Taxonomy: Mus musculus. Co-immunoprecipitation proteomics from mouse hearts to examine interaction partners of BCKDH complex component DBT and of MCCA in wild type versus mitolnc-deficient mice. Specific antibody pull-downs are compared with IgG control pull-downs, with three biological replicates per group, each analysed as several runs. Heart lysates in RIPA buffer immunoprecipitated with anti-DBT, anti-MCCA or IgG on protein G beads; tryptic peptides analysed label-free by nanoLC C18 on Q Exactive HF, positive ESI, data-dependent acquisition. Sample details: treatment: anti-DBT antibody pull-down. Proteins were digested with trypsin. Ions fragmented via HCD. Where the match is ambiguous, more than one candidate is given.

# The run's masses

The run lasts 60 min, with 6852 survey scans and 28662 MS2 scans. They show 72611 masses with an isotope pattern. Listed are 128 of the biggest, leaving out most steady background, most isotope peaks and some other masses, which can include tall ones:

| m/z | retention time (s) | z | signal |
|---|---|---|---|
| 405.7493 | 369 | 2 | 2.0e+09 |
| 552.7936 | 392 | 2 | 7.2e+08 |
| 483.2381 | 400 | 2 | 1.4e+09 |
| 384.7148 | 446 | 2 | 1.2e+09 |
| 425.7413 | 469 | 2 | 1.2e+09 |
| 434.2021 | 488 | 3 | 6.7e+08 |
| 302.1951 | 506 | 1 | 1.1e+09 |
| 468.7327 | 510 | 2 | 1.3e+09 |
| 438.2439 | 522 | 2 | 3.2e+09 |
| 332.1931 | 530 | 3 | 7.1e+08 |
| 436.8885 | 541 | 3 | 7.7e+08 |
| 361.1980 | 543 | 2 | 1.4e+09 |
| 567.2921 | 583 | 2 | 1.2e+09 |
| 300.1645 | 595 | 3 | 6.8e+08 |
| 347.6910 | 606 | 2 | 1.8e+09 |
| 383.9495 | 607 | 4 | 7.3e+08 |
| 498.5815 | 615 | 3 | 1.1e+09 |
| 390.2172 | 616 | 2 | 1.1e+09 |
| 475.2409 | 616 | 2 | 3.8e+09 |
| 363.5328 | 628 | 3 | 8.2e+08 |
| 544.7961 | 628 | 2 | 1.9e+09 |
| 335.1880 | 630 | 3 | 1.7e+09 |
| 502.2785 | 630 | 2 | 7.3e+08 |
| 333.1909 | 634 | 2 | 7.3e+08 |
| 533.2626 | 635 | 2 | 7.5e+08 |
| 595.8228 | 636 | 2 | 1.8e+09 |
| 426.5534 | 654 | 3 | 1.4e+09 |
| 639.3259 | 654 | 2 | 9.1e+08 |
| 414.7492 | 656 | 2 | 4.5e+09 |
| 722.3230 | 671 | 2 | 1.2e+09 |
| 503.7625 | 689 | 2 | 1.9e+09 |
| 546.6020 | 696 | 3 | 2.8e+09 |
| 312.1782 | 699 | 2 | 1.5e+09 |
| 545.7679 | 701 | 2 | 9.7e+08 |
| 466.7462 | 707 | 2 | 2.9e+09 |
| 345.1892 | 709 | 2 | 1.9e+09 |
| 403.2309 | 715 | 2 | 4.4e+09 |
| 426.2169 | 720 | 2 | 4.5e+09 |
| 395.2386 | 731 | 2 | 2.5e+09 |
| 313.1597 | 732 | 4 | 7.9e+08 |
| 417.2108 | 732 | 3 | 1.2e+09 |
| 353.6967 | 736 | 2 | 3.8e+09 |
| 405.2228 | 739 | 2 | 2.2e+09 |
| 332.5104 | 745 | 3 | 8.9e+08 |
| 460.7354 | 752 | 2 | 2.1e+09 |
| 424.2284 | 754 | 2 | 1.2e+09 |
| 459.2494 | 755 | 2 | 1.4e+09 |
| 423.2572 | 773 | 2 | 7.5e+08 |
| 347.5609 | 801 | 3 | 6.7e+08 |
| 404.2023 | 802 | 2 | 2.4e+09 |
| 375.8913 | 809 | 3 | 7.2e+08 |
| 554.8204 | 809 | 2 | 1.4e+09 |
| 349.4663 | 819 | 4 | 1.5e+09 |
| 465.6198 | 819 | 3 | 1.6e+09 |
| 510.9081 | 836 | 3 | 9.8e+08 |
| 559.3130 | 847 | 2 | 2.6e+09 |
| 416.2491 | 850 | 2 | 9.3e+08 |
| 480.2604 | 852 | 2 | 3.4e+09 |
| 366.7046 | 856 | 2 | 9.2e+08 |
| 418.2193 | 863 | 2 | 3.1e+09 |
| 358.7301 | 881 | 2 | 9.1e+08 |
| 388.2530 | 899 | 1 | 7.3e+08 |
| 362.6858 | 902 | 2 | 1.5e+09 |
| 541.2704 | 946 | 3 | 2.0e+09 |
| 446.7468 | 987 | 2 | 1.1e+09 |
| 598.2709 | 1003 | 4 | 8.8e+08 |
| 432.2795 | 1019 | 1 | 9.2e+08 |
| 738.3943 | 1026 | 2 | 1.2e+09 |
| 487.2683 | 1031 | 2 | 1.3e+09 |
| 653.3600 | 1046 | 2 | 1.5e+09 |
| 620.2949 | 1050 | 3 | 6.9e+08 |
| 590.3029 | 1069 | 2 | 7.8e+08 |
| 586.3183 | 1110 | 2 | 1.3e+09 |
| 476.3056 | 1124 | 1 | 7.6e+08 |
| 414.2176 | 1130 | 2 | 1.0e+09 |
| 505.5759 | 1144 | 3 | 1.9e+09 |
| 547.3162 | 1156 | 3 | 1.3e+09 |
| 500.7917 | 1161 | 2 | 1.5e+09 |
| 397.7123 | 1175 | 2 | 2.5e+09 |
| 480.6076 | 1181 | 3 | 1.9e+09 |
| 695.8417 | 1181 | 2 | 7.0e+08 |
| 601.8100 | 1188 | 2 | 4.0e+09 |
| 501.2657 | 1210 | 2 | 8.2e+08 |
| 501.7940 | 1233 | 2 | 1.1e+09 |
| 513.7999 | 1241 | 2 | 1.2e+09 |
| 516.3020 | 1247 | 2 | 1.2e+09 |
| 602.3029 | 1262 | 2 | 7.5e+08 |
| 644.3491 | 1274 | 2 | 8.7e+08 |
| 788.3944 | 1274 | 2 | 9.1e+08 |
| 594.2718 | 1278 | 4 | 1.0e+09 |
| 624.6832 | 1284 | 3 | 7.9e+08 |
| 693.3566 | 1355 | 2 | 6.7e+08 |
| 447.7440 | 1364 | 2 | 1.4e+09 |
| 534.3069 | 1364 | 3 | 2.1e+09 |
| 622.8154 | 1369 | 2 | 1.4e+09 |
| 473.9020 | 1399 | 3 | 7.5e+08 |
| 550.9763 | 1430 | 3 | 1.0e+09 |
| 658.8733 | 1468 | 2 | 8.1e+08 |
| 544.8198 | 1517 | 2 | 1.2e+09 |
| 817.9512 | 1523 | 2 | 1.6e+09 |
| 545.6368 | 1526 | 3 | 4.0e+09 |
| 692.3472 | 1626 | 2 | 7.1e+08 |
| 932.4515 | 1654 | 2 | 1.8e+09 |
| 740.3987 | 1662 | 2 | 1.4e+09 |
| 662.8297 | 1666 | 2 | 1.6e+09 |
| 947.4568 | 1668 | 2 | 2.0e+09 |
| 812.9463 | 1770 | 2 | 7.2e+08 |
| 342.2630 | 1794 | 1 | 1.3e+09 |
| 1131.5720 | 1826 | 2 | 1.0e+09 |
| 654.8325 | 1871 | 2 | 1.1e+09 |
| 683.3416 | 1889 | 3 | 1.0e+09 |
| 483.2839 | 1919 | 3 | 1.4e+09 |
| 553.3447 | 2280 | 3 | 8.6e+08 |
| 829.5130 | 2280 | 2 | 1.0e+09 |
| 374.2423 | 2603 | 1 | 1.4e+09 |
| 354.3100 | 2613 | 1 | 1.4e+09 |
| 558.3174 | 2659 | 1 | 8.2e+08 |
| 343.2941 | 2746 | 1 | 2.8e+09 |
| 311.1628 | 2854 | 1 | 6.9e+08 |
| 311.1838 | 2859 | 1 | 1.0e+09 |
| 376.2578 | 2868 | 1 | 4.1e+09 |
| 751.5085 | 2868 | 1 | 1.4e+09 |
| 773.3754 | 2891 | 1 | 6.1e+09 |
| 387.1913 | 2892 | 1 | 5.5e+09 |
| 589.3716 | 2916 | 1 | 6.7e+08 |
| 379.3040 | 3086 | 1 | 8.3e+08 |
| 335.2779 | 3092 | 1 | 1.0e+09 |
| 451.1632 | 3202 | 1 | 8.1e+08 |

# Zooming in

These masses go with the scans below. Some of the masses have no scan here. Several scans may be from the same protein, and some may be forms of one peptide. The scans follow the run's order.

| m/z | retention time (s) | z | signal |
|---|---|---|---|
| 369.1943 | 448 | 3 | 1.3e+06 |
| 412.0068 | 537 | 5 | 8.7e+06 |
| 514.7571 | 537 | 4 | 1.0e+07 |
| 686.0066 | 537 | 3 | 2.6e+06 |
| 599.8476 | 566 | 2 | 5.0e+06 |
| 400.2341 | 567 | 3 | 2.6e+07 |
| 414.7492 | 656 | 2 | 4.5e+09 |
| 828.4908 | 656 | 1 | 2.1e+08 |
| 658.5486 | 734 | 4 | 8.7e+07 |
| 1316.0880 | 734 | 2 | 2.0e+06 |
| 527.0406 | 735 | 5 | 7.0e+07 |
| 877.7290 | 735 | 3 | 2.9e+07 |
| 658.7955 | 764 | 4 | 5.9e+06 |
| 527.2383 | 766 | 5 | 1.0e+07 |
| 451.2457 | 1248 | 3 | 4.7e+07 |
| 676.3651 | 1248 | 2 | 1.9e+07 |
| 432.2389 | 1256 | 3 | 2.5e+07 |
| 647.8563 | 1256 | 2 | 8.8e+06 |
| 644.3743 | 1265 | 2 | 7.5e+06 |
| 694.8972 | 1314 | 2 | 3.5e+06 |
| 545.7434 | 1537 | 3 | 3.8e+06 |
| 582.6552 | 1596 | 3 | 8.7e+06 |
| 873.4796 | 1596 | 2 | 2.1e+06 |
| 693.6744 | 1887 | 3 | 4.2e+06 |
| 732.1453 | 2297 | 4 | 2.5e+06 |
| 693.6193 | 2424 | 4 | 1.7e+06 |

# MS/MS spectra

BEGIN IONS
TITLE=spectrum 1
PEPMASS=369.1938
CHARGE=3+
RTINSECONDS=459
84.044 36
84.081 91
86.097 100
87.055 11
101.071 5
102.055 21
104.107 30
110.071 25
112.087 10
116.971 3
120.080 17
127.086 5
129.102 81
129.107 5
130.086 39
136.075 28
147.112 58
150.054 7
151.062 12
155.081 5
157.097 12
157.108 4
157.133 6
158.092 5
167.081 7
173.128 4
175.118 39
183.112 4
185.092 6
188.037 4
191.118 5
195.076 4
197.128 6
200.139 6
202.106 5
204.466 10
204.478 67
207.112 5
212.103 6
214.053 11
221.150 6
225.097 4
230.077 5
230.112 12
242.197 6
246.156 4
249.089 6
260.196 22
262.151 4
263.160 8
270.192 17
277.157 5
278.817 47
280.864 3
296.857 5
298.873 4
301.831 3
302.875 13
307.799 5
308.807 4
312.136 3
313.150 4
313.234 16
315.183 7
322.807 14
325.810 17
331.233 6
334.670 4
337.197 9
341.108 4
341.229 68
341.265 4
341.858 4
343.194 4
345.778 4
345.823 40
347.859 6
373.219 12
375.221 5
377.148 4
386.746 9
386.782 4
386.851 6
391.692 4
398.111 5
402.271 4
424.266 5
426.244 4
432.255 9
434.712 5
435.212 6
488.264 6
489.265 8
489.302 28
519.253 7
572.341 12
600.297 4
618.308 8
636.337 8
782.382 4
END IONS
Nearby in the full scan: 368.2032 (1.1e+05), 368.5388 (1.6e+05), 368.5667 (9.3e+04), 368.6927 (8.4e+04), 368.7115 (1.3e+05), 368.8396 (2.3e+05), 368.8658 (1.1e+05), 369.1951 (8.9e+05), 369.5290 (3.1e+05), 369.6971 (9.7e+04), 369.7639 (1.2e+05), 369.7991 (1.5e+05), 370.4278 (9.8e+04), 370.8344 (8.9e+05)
Proposed peptides: {"RLAM(ox)ENN(deam)IK": "very likely, 90%", "RLAM(ox)EN(deam)NIK": "long shot, 10%"}
Fragments explained for the first candidate: 84.044 immonium E-H2O, 84.081 immonium K-NH3, 86.097 immonium L/I, 87.055 immonium N, 102.055 immonium E, 112.087 immonium R-NH3, 127.086 b2-NH3^2, 129.102 y1-H2O, 130.086 y1-NH3, 147.112 y1, 242.197 a2, 260.196 y2, 270.192 b2, 313.234 a3, 341.229 b3, 347.859 p-CH4SO^3, 375.221 y3, 424.266 b4-CH4SO, 488.264 b4, 489.265 y4, 600.297 y5-H2O, 618.308 y5, 782.382 b7-CH4SO

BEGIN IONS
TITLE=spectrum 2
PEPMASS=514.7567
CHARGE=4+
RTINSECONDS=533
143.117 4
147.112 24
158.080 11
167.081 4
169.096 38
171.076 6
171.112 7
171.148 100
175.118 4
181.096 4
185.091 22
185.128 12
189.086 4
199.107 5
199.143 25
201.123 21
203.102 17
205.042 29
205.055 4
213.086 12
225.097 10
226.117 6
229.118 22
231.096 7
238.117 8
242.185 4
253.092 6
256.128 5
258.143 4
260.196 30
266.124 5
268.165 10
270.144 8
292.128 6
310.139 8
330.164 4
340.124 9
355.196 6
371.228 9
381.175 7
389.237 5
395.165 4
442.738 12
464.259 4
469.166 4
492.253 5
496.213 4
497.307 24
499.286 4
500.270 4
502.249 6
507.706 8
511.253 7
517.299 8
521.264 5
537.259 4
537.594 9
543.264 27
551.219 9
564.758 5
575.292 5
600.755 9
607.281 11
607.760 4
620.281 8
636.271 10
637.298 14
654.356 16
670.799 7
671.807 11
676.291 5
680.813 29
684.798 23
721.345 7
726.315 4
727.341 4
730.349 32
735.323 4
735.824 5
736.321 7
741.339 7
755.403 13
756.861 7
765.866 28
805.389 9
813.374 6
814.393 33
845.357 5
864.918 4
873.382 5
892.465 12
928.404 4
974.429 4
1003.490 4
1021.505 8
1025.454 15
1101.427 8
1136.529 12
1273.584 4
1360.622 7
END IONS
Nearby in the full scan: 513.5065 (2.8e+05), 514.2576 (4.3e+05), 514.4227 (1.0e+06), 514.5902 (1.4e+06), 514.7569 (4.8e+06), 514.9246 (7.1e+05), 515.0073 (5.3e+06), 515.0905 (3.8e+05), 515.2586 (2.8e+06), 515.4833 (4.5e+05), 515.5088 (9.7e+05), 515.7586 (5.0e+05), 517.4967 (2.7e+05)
Proposed peptides: {"VVETPAVSHDEHTHQEIK": "near certain, 99%"}
Peaks accounted for: 143.117 internal AV-CO, 147.112 y1, 169.096 internal PA, 171.112 internal AV, 171.148 a2, 181.096 internal TP-H2O, 199.107 internal TP, 199.143 b2, 201.123 internal VE-CO, 203.102 internal ET-CO, 213.086 internal ET-H2O, 225.097 internal SH, 229.118 internal VE, 231.096 internal ET, 242.185 y2-H2O, 253.092 internal HD, 258.143 internal AVS, 260.196 y2, 266.124 internal HQ, 268.165 internal PAV, 270.144 internal TPA, 330.164 internal VET, 340.124 internal SHD, 355.196 internal PAVS, 371.228 y3-H2O, 389.237 y3, 395.165 internal HQE, 469.166 internal SHDE, 492.253 internal PAVSH, 496.213 internal THQE, 499.286 y4-H2O, 500.270 y4-NH3, 502.249 y8-H2O^2, 511.253 y8^2, 517.299 y4, 543.264 y14^3, 607.281 internal PAVSHD, 637.298 y10^2, 654.356 y5, 671.807 y11-H2O^2, 680.813 y11^2, 721.345 y12-H2O^2, 730.349 y12^2, 755.403 y6, 756.861 y13-H2O^2, 765.866 y13^2, 805.389 y14-H2O^2, 814.393 y14^2, 864.918 y15^2, 892.465 y7, 1003.490 y8-H2O, 1021.505 y8, 1136.529 y9, 1273.584 y10, 1360.622 y11

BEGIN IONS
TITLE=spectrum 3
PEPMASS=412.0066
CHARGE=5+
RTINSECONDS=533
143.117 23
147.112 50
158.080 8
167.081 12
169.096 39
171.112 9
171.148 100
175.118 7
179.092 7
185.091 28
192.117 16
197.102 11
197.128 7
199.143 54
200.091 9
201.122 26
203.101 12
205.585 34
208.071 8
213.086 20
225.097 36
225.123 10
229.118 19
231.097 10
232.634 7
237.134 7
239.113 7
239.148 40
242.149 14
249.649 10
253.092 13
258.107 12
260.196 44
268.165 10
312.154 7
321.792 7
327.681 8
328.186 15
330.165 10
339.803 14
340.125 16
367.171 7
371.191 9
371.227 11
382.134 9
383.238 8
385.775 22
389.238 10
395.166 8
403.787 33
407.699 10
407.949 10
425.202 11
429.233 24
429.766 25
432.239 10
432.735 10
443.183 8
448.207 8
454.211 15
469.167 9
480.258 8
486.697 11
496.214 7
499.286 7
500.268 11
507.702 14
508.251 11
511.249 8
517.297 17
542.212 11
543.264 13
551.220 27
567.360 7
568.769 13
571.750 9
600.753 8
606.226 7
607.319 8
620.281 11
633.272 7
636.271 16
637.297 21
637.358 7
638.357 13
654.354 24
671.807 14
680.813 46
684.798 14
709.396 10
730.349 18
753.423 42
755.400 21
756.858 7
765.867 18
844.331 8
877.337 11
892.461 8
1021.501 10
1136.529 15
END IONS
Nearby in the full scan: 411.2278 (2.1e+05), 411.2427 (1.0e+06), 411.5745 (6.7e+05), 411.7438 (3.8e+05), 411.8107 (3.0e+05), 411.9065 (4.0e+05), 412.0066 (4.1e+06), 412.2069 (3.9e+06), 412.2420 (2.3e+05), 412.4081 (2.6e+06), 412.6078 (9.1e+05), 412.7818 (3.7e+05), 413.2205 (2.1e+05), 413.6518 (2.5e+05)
Same neutral mass as scan 2, at another charge and at about the same time. Shared peaks include scan 2's y7, y8, y9, y10^2, y11^2, y12^2, y13^2 and y14^3.
Proposed peptides: {"VVETPAVSHDEHTHQEIK": "near certain, 99%"}
Peaks accounted for: 147.112 y1, 171.148 a2, 199.143 b2, 260.196 y2, 268.165 internal PAV, 312.154 internal VET-H2O, 327.681 y5^2, 328.186 b3, 330.165 internal VET, 340.125 internal SHD, 367.171 internal THQ, 371.191 internal QEI, 371.227 y3-H2O, 382.134 internal HDE, 389.238 y3, 395.166 internal HQE, 425.202 y10^3, 429.233 b4, 454.211 y11^3, 469.167 internal SHDE, 496.214 internal THQE, 499.286 y4-H2O, 500.268 y4-NH3, 508.251 internal HQEI, 517.297 y4, 543.264 y14^3, 568.769 y9^2, 637.297 y10^2, 654.354 y5, 671.807 y11-H2O^2, 680.813 y11^2, 730.349 y12^2, 755.400 y6, 756.858 y13-H2O^2, 765.867 y13^2, 892.461 y7, 1021.501 y8, 1136.529 y9

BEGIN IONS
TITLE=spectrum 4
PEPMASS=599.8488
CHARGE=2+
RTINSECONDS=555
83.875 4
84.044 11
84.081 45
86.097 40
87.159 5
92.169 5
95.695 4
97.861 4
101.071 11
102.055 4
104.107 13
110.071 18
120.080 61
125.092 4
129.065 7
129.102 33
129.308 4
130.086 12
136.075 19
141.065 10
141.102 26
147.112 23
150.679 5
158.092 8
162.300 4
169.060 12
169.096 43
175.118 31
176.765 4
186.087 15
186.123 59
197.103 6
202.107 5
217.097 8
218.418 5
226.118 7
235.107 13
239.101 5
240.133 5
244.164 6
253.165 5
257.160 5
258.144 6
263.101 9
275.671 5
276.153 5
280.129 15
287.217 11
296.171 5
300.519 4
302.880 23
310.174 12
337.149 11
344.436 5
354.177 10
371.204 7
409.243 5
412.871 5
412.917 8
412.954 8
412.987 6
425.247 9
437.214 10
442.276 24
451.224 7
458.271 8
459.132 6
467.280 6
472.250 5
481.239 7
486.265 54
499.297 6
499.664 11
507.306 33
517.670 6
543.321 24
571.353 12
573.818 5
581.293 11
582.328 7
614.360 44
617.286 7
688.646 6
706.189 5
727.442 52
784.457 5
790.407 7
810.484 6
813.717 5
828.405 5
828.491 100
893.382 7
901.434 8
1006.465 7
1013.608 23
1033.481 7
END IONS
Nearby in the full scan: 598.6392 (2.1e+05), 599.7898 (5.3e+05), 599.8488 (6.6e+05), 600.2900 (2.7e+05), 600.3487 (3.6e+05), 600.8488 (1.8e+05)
Proposed peptides: {"GQK(cam)TLATPAVR": "very likely, 90%"}
Peaks accounted for: 84.044 immonium Q-NH3, 86.097 immonium L/I, 101.071 immonium Q, 158.092 a2, 169.060 b2-NH3, 175.118 y1, 186.087 b2, 257.160 y2-NH3, 354.177 b3-NH3, 371.204 b3, 425.247 y4-NH3, 442.276 y4, 472.250 b4, 507.306 y9^2, 543.321 y5, 614.360 y6, 727.442 y7, 810.484 y8-H2O, 828.491 y8, 1013.608 y9

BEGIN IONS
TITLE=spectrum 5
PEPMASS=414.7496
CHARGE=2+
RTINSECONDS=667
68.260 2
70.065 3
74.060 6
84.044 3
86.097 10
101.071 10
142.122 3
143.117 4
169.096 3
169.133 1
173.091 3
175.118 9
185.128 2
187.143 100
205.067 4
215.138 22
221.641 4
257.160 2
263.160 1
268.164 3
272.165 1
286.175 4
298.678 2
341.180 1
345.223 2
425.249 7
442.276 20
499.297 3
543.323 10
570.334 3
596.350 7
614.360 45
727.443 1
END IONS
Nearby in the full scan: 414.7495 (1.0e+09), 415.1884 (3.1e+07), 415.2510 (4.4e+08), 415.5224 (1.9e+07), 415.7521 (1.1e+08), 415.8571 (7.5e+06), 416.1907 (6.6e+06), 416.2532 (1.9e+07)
Compared with scan 4, this peptide measures about 370.20 Da lighter. Shared peaks include that scan's y1, y4, y5, y6 and y7.
Proposed peptides: {"TLATPAVR": "near certain, 99%"}
Peaks accounted for: 70.065 immonium P, 74.060 a1, 86.097 immonium L/I, 169.096 internal PA, 173.091 internal AT, 175.118 y1, 185.128 internal LA, 187.143 a2, 215.138 b2, 221.641 y4^2, 257.160 y2-NH3, 263.160 y5-H2O^2, 268.164 b3-H2O, 272.165 y5^2, 286.175 b3, 298.678 y6-H2O^2, 341.180 internal ATPA, 345.223 y3, 425.249 y4-NH3, 442.276 y4, 543.323 y5, 596.350 y6-H2O, 614.360 y6, 727.443 y7

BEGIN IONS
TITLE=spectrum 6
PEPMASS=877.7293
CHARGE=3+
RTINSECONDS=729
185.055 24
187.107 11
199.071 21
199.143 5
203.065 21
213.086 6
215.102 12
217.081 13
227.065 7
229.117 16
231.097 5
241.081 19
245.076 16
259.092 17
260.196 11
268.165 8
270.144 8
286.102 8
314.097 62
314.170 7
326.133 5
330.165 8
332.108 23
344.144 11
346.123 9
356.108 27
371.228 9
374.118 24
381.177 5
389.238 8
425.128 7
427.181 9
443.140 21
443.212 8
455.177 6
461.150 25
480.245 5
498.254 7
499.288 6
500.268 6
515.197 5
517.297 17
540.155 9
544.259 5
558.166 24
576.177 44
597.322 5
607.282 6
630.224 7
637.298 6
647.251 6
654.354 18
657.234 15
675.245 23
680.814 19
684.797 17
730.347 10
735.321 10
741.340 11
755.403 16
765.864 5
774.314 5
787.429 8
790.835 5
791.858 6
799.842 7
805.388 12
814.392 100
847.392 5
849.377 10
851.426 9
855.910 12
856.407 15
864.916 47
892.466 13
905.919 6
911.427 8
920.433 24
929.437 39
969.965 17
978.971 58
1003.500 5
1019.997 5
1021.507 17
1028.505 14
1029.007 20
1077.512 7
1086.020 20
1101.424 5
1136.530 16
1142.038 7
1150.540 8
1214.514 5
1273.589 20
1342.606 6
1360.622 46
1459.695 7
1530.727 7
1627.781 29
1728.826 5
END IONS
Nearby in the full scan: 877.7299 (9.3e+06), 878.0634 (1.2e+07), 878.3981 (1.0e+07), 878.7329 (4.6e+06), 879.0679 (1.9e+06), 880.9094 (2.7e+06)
Relative to scan 2, the neutral mass is about 575.17 Da heavier. The peaks in common include scan 2's y10, y10^2, y11, y11^2, y12^2, y13^2, y14^2 and y15^2. Shifted by that mass: scan 2's b2 to 774.314 (b7 here).
Proposed peptides: {"DSEEDVVETPAVSHDEHTHQEIK": "near certain, 99%"}
Peaks accounted for: 185.055 b2-H2O, 187.107 internal VS, 199.071 internal SE-H2O, 199.143 internal VV, 203.065 b2, 213.086 internal ET-H2O, 215.102 internal DV, 217.081 internal SE, 227.065 internal ED-H2O, 229.117 internal VE, 231.097 internal ET, 241.081 internal EE-H2O, 245.076 internal ED, 259.092 internal EE, 260.196 y2, 268.165 internal PAV, 270.144 internal TPA, 314.097 b3-H2O, 314.170 internal DVV, 326.133 internal EDV-H2O, 330.165 internal VET, 332.108 b3, 344.144 internal EDV, 346.123 internal SEE, 356.108 internal EED-H2O, 371.228 y3-H2O, 374.118 internal EED, 389.238 y3, 443.140 b4-H2O, 443.212 internal EDVV, 461.150 b4, 499.288 y4-H2O, 500.268 y4-NH3, 517.297 y4, 558.166 b5-H2O, 576.177 b5, 607.282 internal PAVSHD, 637.298 y10^2, 647.251 a6, 654.354 y5, 657.234 b6-H2O, 675.245 b6, 680.814 y11^2, 730.347 y12^2, 755.403 y6, 765.864 y13^2, 774.314 b7, 805.388 y14-H2O^2, 814.392 y14^2, 855.910 y15-H2O^2, 856.407 y15-NH3^2, 864.916 y15^2, 892.466 y7, 920.433 y16-H2O^2, 929.437 y16^2, 969.965 y17-H2O^2, 978.971 y17^2, 1003.500 y8-H2O, 1019.997 y18-NH3^2, 1021.507 y8, 1028.505 y18^2, 1029.007 y18^2 13C, 1077.512 y19-NH3^2, 1086.020 y19^2, 1136.530 y9, 1150.540 y20^2, 1273.589 y10, 1342.606 y11-H2O, 1360.622 y11, 1459.695 y12, 1530.727 y13, 1627.781 y14, 1728.826 y15

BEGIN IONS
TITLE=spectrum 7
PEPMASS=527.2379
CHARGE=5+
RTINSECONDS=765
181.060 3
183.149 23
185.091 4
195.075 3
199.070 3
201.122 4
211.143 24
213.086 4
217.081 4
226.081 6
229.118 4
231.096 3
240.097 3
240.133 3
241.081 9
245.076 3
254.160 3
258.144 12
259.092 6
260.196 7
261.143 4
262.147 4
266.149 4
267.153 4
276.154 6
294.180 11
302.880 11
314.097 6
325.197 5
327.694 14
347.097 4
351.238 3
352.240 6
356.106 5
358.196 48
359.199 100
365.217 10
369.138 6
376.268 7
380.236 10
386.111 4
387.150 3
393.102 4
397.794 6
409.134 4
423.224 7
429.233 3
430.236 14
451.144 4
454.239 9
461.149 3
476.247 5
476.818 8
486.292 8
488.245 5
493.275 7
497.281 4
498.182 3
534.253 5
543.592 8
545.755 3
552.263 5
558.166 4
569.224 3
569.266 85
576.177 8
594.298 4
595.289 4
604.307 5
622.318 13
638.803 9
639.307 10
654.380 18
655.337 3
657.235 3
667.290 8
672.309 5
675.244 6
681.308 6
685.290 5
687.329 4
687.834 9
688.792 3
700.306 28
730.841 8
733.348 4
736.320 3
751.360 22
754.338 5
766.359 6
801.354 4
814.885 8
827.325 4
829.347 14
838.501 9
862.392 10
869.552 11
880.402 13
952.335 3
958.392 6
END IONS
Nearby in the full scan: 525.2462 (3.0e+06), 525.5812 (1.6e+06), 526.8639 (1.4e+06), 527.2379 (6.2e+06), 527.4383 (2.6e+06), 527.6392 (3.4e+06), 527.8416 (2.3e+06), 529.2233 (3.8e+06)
Against scan 6, this peptide measures about 0.99 Da heavier. Recurring here: scan 6's b4, b5, b6 and y2. Shifted by that mass, divided by the ion's charge: that scan's y5 to 655.337, y11^2 to 681.308, y12^2 to 730.841, y13^2 to 766.359, y14^2 to 814.885.
Proposed peptides: {"DSEEDVVETPAVSHDEHTHQ(deam)EIK": "very likely, 90%"}
Peaks accounted for: 240.133 internal AVS-H2O, 258.144 internal AVS, 260.196 y2, 314.097 b3-H2O, 429.233 internal VVET, 461.149 b4, 543.592 y14^3, 558.166 b5-H2O, 569.266 y9^2, 576.177 b5, 655.337 y5, 657.235 b6-H2O, 675.244 b6, 681.308 y11^2, 730.841 y12^2, 766.359 y13^2, 814.885 y14^2

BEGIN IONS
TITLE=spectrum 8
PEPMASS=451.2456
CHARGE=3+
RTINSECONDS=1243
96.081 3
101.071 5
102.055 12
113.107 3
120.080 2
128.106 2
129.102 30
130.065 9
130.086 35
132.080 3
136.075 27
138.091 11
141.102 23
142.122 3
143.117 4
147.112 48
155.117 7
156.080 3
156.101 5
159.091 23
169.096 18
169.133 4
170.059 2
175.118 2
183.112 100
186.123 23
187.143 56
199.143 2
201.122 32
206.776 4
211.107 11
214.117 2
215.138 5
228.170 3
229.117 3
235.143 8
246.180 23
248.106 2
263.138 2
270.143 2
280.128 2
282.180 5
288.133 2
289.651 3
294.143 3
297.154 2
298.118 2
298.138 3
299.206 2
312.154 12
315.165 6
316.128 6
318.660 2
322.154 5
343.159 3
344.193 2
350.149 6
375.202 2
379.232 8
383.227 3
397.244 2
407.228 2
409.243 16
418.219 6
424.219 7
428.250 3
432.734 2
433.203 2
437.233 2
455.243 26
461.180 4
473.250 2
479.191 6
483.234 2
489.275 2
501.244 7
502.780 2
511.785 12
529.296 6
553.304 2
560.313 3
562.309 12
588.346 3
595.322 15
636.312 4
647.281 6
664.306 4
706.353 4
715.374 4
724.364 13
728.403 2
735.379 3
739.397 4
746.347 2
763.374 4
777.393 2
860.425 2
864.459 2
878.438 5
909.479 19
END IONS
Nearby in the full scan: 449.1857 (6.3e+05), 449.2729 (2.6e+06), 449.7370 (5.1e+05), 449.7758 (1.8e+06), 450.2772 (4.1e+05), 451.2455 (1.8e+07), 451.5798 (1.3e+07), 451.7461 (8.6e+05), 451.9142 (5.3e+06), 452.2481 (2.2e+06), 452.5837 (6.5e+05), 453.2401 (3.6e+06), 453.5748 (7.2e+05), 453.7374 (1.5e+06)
Proposed peptides: {"EVTIK(cam)EWYVK": "likely, 75%"}
Peaks accounted for: 102.055 a1, 129.102 y1-H2O, 130.086 y1-NH3, 136.075 immonium Y, 147.112 y1, 159.091 immonium W, 187.143 internal TI-CO, 201.122 a2, 211.107 b2-H2O, 215.138 internal TI, 228.170 y2-H2O, 229.117 b2, 235.143 internal YV-CO, 246.180 y2, 263.138 internal YV, 288.133 internal EW-CO, 289.651 y4-NH3^2, 297.154 internal K(cam)E-H2O, 298.118 internal EW-H2O, 299.206 internal IK(cam), 312.154 b3-H2O, 315.165 internal K(cam)E, 316.128 internal EW, 322.154 internal WY-CO, 350.149 internal WY, 409.243 y3, 428.250 internal IK(cam)E, 455.243 y6^2, 461.180 internal EWY-H2O, 479.191 internal EWY, 483.234 internal K(cam)EW-H2O, 501.244 internal K(cam)EW, 502.780 y7-H2O^2, 511.785 y7^2, 529.296 internal TIK(cam)E, 553.304 y8-H2O^2, 562.309 y8^2, 595.322 y4, 664.306 internal K(cam)EWY, 706.353 y5-H2O, 724.364 y5, 739.397 b6-H2O, 909.479 y6

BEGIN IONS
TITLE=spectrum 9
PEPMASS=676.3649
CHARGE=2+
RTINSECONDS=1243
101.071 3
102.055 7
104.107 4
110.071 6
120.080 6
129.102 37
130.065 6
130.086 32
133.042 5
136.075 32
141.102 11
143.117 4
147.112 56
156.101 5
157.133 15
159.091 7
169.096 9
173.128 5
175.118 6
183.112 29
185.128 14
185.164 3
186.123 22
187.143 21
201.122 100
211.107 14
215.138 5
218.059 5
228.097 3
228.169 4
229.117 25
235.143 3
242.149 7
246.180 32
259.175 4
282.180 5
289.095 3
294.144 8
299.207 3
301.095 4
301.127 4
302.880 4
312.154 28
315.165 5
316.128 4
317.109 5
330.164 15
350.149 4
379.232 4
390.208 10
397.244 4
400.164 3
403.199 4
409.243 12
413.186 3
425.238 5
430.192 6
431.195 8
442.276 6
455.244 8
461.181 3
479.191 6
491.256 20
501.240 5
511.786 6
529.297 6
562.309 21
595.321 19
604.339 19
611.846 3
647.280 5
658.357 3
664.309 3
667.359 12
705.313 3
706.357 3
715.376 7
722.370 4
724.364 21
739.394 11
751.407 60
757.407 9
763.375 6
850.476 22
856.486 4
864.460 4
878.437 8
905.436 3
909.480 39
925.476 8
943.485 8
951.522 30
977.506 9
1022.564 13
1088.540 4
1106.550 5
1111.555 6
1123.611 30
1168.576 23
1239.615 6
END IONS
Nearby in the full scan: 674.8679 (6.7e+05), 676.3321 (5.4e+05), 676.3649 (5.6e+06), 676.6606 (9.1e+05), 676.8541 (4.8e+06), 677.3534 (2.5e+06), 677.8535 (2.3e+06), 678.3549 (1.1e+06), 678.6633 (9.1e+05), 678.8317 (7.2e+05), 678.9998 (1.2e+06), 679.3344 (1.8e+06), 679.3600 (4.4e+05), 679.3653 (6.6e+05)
Proposed peptides: {"EVTIK(cam)EWYVK": "likely, 75%"}
Peaks accounted for: 102.055 a1, 129.102 y1-H2O, 130.086 y1-NH3, 136.075 immonium Y, 147.112 y1, 159.091 immonium W, 187.143 internal TI-CO, 201.122 a2, 211.107 b2-H2O, 215.138 internal TI, 228.169 y2-H2O, 229.117 b2, 246.180 y2, 299.207 internal IK(cam), 312.154 b3-H2O, 315.165 internal K(cam)E, 316.128 internal EW, 330.164 b3, 350.149 internal WY, 409.243 y3, 425.238 b4-H2O, 455.244 y6^2, 461.181 internal EWY-H2O, 479.191 internal EWY, 501.240 internal K(cam)EW, 511.786 y7^2, 529.297 internal TIK(cam)E, 562.309 y8^2, 595.321 y4, 611.846 y9^2, 664.309 internal K(cam)EWY, 667.359 p-H2O^2, 706.357 y5-H2O, 724.364 y5, 739.394 b6-H2O, 757.407 b6, 909.480 y6, 925.476 b7-H2O, 943.485 b7, 1022.564 y7, 1088.540 b8-H2O, 1106.550 b8, 1123.611 y8

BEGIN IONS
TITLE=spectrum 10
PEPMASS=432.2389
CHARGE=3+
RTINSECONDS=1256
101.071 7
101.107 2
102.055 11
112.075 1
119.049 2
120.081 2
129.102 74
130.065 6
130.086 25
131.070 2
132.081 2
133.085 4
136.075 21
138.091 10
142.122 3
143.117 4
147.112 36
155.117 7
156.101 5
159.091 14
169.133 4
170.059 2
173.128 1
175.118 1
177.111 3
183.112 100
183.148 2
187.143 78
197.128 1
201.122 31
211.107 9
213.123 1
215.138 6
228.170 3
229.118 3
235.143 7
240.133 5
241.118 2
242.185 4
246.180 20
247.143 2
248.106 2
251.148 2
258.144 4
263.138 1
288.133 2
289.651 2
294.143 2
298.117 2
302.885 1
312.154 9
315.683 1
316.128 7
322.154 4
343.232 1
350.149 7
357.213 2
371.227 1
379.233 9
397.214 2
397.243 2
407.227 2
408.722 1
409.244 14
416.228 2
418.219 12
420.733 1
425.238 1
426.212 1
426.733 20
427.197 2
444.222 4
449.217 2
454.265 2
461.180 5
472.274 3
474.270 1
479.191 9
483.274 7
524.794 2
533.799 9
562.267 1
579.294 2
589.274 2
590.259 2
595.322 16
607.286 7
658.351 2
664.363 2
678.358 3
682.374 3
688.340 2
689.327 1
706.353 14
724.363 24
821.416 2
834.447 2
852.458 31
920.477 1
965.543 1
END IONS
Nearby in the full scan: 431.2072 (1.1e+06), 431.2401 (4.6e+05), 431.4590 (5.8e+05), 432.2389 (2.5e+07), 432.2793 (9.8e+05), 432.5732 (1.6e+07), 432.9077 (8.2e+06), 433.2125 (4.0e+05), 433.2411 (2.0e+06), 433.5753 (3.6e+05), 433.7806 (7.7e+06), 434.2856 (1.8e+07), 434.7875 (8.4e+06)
Proposed peptides: {"EVTIKEWYVK": "near certain, 99%"}
Peaks accounted for: 101.107 immonium K, 102.055 a1, 129.102 y1-H2O, 130.086 y1-NH3, 136.075 immonium Y, 147.112 y1, 159.091 immonium W, 187.143 internal TI-CO, 197.128 internal TI-H2O, 201.122 a2, 211.107 b2-H2O, 215.138 internal TI, 228.170 y2-H2O, 229.118 b2, 235.143 internal YV-CO, 240.133 internal KE-H2O, 242.185 internal IK, 246.180 y2, 258.144 internal KE, 263.138 internal YV, 288.133 internal EW-CO, 289.651 y4-NH3^2, 298.117 internal EW-H2O, 312.154 b3-H2O, 316.128 internal EW, 322.154 internal WY-CO, 343.232 internal TIK, 350.149 internal WY, 371.227 internal IKE, 409.244 y3, 418.219 y6-NH3^2, 425.238 b4-H2O, 426.212 internal KEW-H2O, 426.733 y6^2, 444.222 internal KEW, 449.217 internal WYV, 461.180 internal EWY-H2O, 472.274 internal TIKE, 474.270 y7-H2O^2, 479.191 internal EWY, 483.274 y7^2, 524.794 y8-H2O^2, 533.799 y8^2, 595.322 y4, 607.286 internal KEWY, 682.374 b6-H2O, 706.353 y5-H2O, 724.363 y5, 834.447 y6-H2O, 852.458 y6, 965.543 y7

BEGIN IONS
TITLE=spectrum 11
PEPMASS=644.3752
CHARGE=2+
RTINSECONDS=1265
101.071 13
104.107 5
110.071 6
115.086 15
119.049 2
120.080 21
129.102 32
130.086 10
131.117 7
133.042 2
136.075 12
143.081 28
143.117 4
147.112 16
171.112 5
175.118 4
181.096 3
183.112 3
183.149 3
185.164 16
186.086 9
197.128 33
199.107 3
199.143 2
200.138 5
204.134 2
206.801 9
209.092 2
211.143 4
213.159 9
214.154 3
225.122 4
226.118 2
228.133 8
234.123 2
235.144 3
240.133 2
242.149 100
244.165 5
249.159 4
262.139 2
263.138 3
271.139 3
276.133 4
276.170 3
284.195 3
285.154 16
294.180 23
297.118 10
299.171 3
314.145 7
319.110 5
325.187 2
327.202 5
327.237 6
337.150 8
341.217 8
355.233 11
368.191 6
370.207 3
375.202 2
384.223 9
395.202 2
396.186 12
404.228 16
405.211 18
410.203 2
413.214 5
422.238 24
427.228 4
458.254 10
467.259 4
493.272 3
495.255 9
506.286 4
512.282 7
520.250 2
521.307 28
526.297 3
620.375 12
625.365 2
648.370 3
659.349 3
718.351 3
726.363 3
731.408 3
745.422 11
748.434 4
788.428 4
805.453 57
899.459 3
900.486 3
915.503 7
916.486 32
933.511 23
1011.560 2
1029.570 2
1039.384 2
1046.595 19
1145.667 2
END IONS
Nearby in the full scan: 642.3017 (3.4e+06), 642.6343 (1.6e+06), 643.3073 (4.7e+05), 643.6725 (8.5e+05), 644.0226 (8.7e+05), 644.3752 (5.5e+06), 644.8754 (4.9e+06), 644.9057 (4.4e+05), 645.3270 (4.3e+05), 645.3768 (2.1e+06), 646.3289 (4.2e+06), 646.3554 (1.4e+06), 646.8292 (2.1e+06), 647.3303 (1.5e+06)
Proposed peptides: {"AAVLQGQVVQFK": "near certain, 99%"}
Peaks accounted for: 101.071 immonium Q, 115.086 a2, 120.080 immonium F, 129.102 y1-H2O, 130.086 y1-NH3, 143.081 b2, 143.117 internal AV-CO, 147.112 y1, 171.112 internal AV, 185.164 internal VL-CO, 186.086 internal QG, 199.143 internal VV, 200.138 internal QV-CO, 213.159 internal VL, 214.154 a3, 228.133 internal QV, 242.149 b3, 276.133 internal QF, 276.170 y2-H2O, 284.195 internal AVL, 285.154 internal GQV, 294.180 y2, 299.171 internal LQG, 314.145 internal QGQ, 327.202 internal QVV, 327.237 a4, 341.217 internal VLQ, 355.233 b4, 375.202 internal VQF, 384.223 internal GQVV, 404.228 y3-H2O, 405.211 y3-NH3, 413.214 internal QGQV, 422.238 y3, 427.228 internal LQGQ, 467.259 y8^2, 521.307 y4, 620.375 y5, 731.408 y6-NH3, 748.434 y6, 788.428 y7-NH3, 805.453 y7, 916.486 y8-NH3, 933.511 y8, 1029.570 y9-NH3, 1046.595 y9, 1145.667 y10

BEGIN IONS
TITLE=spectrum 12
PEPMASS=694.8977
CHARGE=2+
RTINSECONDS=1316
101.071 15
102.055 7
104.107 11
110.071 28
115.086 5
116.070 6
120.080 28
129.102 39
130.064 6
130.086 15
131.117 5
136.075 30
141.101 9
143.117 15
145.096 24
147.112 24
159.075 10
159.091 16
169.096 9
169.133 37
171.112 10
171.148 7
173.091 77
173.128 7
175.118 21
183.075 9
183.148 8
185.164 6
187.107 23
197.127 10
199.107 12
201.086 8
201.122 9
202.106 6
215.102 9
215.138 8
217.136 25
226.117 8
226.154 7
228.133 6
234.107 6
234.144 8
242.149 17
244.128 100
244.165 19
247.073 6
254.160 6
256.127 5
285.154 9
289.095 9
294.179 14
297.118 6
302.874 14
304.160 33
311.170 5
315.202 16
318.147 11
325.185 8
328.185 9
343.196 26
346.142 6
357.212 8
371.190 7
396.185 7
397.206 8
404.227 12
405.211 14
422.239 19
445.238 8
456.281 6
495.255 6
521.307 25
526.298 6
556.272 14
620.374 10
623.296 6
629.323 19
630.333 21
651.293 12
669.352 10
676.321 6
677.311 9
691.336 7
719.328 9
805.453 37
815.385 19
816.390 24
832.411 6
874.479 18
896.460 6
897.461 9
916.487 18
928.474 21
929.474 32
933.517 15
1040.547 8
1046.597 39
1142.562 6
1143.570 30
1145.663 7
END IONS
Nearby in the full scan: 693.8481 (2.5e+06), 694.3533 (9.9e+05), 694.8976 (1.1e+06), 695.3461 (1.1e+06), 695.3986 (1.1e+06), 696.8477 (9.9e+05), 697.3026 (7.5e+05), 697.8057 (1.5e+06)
Compared with scan 11, the neutral mass is about 101.05 Da heavier. The peaks in common include scan 11's y2, y3, y4, y5, y7, y8, y9 and y10. Moved by the same mass: scan 11's b2 to 244.128 (b3 here), b3 to 343.196 (b4 here), b4 to 456.281 (b5 here).
Proposed peptides: {"TAAVLQGQVVQFK": "near certain, 99%"}
Peaks accounted for: 101.071 immonium Q, 120.080 immonium F, 129.102 y1-H2O, 130.086 y1-NH3, 145.096 a2, 147.112 y1, 173.091 b2, 226.117 b3-H2O, 242.149 internal AAV, 244.128 b3, 285.154 internal GQV, 294.179 y2, 315.202 a4, 325.185 b4-H2O, 343.196 b4, 404.227 y3-H2O, 405.211 y3-NH3, 422.239 y3, 456.281 b5, 521.307 y4, 620.374 y5, 805.453 y7, 916.487 y8-NH3, 933.517 y8, 1046.597 y9, 1145.663 y10

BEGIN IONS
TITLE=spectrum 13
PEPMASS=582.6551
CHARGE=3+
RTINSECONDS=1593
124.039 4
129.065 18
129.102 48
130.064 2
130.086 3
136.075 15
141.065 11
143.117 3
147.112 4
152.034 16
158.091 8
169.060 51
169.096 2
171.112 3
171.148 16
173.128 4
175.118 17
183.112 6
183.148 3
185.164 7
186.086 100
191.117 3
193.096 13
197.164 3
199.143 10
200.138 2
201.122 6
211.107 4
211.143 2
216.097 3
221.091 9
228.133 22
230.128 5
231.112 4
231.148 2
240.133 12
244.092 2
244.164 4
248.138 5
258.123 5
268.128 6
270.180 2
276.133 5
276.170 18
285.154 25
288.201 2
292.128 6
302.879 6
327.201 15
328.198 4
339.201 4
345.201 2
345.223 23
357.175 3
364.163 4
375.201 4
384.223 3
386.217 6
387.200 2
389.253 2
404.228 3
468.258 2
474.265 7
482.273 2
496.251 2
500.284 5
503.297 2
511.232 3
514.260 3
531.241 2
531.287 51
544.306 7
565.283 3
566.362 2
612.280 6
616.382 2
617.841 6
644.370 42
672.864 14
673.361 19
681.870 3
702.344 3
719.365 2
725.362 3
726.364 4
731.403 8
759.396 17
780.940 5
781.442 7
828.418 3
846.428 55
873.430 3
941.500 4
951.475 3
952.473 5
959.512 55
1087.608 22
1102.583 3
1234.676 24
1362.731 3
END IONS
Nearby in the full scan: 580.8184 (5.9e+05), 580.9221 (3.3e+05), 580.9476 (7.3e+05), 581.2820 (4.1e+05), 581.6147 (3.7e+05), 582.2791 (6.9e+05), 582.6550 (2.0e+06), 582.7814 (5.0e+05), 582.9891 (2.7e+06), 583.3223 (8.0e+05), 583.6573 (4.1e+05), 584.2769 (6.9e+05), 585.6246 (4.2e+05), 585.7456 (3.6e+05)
Proposed peptides: {"GQVVQFKLSDIGEGIR": "near certain, 99%"}
Peaks accounted for: 143.117 internal IG-CO, 158.091 a2, 169.060 b2-NH3, 171.112 internal IG, 171.148 internal VV-CO, 173.128 internal LS-CO, 175.118 y1, 183.112 internal LS-H2O, 186.086 b2, 199.143 internal VV, 200.138 internal QV-CO, 201.122 internal LS, 228.133 internal QV, 244.092 internal GEG, 248.138 internal QF-CO, 268.128 b3-NH3, 276.133 internal QF, 276.170 internal FK, 285.154 b3, 288.201 y2, 327.201 internal QVV, 328.198 y3-NH3, 345.223 y3, 357.175 internal IGEG, 375.201 internal VQF, 384.223 b4, 389.253 internal FKL, 404.228 internal QFK, 474.265 y4, 503.297 internal VQFK, 514.260 y5-NH3, 531.287 y5, 544.306 y10^2, 617.841 y11^2, 644.370 y6, 672.864 y12-H2O^2, 673.361 y12-NH3^2, 681.870 y12^2, 731.403 y13^2, 759.396 y7, 780.940 y14^2, 781.442 y14^2 13C, 828.418 y8-H2O, 846.428 y8, 941.500 y9-H2O, 959.512 y9, 1087.608 y10, 1102.583 b10, 1234.676 y11, 1362.731 y12

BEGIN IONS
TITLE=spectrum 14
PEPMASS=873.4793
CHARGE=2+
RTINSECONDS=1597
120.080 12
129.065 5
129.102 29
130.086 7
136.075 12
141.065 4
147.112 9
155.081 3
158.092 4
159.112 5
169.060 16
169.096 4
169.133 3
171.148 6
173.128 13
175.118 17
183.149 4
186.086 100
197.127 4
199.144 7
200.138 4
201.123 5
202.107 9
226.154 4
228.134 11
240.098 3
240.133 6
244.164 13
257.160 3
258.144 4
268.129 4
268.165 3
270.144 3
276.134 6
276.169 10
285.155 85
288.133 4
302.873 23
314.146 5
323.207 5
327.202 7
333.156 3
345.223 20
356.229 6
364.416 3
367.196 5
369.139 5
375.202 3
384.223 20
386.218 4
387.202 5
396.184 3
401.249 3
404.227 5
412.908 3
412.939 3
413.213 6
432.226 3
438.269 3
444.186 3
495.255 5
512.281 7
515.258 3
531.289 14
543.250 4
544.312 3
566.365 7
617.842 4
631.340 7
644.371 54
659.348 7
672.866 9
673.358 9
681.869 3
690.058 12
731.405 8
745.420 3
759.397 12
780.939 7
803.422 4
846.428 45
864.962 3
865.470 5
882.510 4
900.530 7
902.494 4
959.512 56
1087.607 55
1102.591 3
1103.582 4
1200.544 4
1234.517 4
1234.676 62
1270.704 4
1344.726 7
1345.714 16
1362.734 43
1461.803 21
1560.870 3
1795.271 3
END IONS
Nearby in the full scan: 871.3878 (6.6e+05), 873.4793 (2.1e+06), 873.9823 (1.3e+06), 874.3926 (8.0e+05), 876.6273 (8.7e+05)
The same neutral mass as scan 13, in a different charge state and at about the same time. The peaks in common include that scan's y10, y10^2, y11, y11^2, y12, y12^2, y13^2 and y14^2.
Proposed peptides: {"GQVVQFKLSDIGEGIR": "near certain, 99%"}
Peaks accounted for: 120.080 immonium F, 158.092 a2, 169.060 b2-NH3, 171.148 internal VV-CO, 173.128 internal LS-CO, 175.118 y1, 186.086 b2, 199.144 internal VV, 200.138 internal QV-CO, 201.123 internal LS, 228.134 internal QV, 257.160 a3, 268.129 b3-NH3, 276.134 internal QF, 276.169 internal FK, 285.155 b3, 327.202 internal QVV, 345.223 y3, 356.229 a4, 367.196 b4-NH3, 375.202 internal VQF, 384.223 b4, 404.227 internal QFK, 495.255 b5-NH3, 512.281 b5, 531.289 y5, 544.312 y10^2, 617.842 y11^2, 644.371 y6, 659.348 b6, 672.866 y12-H2O^2, 673.358 y12-NH3^2, 681.869 y12^2, 731.405 y13^2, 759.397 y7, 780.939 y14^2, 846.428 y8, 864.962 p-NH3^2, 865.470 p-NH3^2 13C, 882.510 b8-H2O, 900.530 b8, 959.512 y9, 1087.607 y10, 1102.591 b10, 1234.676 y11, 1344.726 y12-H2O, 1345.714 y12-NH3, 1362.734 y12, 1461.803 y13, 1560.870 y14

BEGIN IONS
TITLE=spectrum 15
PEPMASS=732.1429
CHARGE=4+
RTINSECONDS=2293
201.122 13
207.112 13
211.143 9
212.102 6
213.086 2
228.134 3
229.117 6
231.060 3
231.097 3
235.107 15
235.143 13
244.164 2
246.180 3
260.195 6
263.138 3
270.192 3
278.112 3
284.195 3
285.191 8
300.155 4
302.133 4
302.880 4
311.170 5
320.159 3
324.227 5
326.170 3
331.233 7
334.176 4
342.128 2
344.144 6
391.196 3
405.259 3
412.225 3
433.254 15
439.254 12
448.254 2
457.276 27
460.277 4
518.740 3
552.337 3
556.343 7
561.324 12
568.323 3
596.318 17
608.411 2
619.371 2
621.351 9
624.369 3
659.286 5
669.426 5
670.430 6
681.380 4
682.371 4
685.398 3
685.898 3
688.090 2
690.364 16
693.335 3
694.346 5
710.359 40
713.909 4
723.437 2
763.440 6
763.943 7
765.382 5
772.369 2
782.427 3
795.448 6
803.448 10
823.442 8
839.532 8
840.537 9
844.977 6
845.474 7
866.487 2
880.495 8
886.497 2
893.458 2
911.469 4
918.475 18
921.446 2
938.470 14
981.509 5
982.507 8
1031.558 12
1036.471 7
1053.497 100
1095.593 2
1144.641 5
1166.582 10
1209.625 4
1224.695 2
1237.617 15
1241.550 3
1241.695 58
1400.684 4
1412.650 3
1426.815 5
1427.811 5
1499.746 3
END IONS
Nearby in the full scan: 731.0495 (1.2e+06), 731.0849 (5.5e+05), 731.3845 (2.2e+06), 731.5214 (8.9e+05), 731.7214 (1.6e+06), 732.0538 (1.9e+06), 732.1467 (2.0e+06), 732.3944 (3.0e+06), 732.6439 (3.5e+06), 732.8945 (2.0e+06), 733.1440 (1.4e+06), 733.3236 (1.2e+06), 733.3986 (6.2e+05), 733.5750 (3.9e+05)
Proposed peptides: {"RLYYNLDDIAYVGKPLIDIETEALK": "near certain, 99%"}
Peaks accounted for: 201.122 internal LD-CO, 207.112 internal AY-CO, 211.143 internal PL, 213.086 internal ET-H2O, 228.134 internal NL, 229.117 internal LD, 231.060 internal DD, 231.097 internal ET, 235.107 internal AY, 235.143 internal YV-CO, 260.195 y2, 263.138 internal YV, 270.192 b2, 278.112 internal YN, 285.191 internal VGK, 300.155 internal DIA, 302.133 internal TEA, 320.159 internal YVG, 324.227 internal PLI, 331.233 y3, 334.176 internal AYV, 344.144 internal LDD, 391.196 internal YNL, 405.259 a3, 412.225 b6^2, 433.254 b3, 439.254 internal PLID, 448.254 internal YVGK, 460.277 y4, 518.740 b8-NH3^2, 552.337 internal PLIDI, 561.324 y5, 568.323 a4, 596.318 b4, 621.351 y11^2, 681.380 internal PLIDIE, 685.398 y12^2, 685.898 y12^2 13C, 690.364 y6, 693.335 b5-NH3, 710.359 b5, 713.909 y13^2, 763.440 y14^2, 763.943 y14^2 13C, 795.448 a6, 803.448 y7, 823.442 b6, 844.977 y15^2, 845.474 y15^2 13C, 880.495 y16^2, 918.475 y8, 921.446 b7-NH3, 938.470 b7, 1031.558 y9, 1036.471 b8-NH3, 1053.497 b8, 1144.641 y10, 1166.582 b9, 1209.625 a10, 1237.617 b10, 1241.695 y11, 1400.684 b11, 1426.815 y13, 1427.811 y13 13C, 1499.746 b12

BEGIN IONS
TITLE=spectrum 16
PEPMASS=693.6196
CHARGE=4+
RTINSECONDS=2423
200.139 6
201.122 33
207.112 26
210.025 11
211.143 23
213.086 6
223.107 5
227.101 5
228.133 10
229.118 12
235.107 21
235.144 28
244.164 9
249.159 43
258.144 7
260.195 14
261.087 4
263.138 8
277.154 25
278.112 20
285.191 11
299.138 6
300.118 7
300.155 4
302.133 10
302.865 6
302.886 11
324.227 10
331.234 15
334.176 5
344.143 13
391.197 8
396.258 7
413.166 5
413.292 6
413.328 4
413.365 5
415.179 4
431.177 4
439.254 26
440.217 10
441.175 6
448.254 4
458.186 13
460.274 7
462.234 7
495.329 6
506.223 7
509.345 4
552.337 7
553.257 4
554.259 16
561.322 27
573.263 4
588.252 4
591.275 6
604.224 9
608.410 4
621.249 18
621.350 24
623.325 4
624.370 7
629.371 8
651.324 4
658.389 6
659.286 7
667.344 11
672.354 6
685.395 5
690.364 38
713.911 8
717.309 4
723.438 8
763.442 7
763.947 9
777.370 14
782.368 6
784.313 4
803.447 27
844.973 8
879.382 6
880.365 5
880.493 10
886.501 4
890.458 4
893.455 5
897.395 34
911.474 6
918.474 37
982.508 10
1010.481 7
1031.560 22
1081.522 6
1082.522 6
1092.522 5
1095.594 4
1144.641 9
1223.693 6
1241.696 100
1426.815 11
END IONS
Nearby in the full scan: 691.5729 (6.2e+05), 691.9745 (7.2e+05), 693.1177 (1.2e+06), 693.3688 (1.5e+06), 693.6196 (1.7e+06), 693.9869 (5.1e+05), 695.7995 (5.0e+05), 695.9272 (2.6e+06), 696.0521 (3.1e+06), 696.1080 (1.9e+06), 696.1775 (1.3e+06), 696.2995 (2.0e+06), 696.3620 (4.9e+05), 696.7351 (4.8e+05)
Proposed peptides: {"LYYNLDDIAYVGKPLIDIETEALK at M+2": "near certain, 99%"}
Peaks accounted for: 200.139 internal NL-CO, 201.122 internal LD-CO, 207.112 internal AY-CO, 211.143 internal PL, 228.133 internal NL, 229.118 internal LD, 235.107 internal AY, 235.144 internal YV-CO, 249.159 a2, 260.195 y2, 263.138 internal YV, 277.154 b2, 278.112 internal YN, 285.191 internal VGK, 300.155 internal DIA, 302.133 internal TEA, 324.227 internal PLI, 331.234 y3, 334.176 internal AYV, 344.143 internal LDD, 391.197 internal YNL, 396.258 internal GKPL, 415.179 internal DDIA, 431.177 internal ETEA, 439.254 internal PLID, 440.217 b3, 441.175 internal YYN, 448.254 internal YVGK, 458.186 internal NLDD, 460.274 y4, 506.223 internal YNLD, 552.337 internal PLIDI, 554.259 b4, 561.322 y5, 621.350 y11^2, 667.344 b5, 672.354 y6-H2O, 685.395 y12^2, 690.364 y6, 713.911 y13^2, 763.442 y14^2, 763.947 y14^2 13C, 782.368 b6, 803.447 y7, 844.973 y15^2, 879.382 b7-H2O, 880.365 b7-NH3, 880.493 y16^2, 897.395 b7, 918.474 y8, 1010.481 b8, 1031.560 y9, 1081.522 b9, 1082.522 b9 13C, 1144.641 y10, 1223.693 y11-H2O, 1241.696 y11, 1426.815 y13

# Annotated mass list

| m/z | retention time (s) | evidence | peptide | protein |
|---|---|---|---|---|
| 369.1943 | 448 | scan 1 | RLAM(ox)ENN(deam)IK (site uncertain) | Dbt |
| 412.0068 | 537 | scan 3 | VVETPAVSHDEHTHQEIK | Dbt |
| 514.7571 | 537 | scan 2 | VVETPAVSHDEHTHQEIK | Dbt |
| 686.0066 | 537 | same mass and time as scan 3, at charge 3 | VVETPAVSHDEHTHQEIK | Dbt |
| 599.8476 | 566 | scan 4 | GQK(cam)TLATPAVR | Dbt |
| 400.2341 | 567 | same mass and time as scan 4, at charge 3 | GQK(cam)TLATPAVR | Dbt |
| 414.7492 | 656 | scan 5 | TLATPAVR | Dbt |
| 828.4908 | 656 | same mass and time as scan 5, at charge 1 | TLATPAVR | Dbt |
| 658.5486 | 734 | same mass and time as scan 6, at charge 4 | DSEEDVVETPAVSHDEHTHQEIK | Dbt |
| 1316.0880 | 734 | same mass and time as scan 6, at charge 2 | DSEEDVVETPAVSHDEHTHQEIK | Dbt |
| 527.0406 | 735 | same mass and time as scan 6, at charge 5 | DSEEDVVETPAVSHDEHTHQEIK | Dbt |
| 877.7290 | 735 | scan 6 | DSEEDVVETPAVSHDEHTHQEIK | Dbt |
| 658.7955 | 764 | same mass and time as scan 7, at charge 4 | DSEEDVVETPAVSHDEHTHQ(deam)EIK | Dbt |
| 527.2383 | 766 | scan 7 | DSEEDVVETPAVSHDEHTHQ(deam)EIK | Dbt |
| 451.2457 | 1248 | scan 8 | EVTIK(cam)EWYVK (uncertain) | Dbt, if the peptide is right |
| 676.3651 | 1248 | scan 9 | EVTIK(cam)EWYVK (uncertain) | Dbt, if the peptide is right |
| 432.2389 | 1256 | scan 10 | EVTIKEWYVK | Dbt |
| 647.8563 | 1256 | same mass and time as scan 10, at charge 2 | EVTIKEWYVK | Dbt |
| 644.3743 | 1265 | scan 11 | AAVLQGQVVQFK | Dbt |
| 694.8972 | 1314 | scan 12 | TAAVLQGQVVQFK | Dbt |
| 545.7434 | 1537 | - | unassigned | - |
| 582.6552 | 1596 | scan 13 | GQVVQFKLSDIGEGIR | Dbt |
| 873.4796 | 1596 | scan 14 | GQVVQFKLSDIGEGIR | Dbt |
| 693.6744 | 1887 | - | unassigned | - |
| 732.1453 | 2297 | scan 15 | RLYYNLDDIAYVGKPLIDIETEALK | Dbt |
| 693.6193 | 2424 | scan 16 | LYYNLDDIAYVGKPLIDIETEALK at M+2 | Dbt |

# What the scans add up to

- Scans 1, 2, 3, 4, 5, 6, 7, 10, 11, 12, 13, 14, 15 and 16: 11 peptides of Lipoamide acyltransferase component of branched-chain alpha-keto acid dehydrogenase complex, mitochondrial (Dbt, P53395). These scans cover residues 56-87 and 120-187 of its 482 residues. Scans 8 and 9 may belong here too.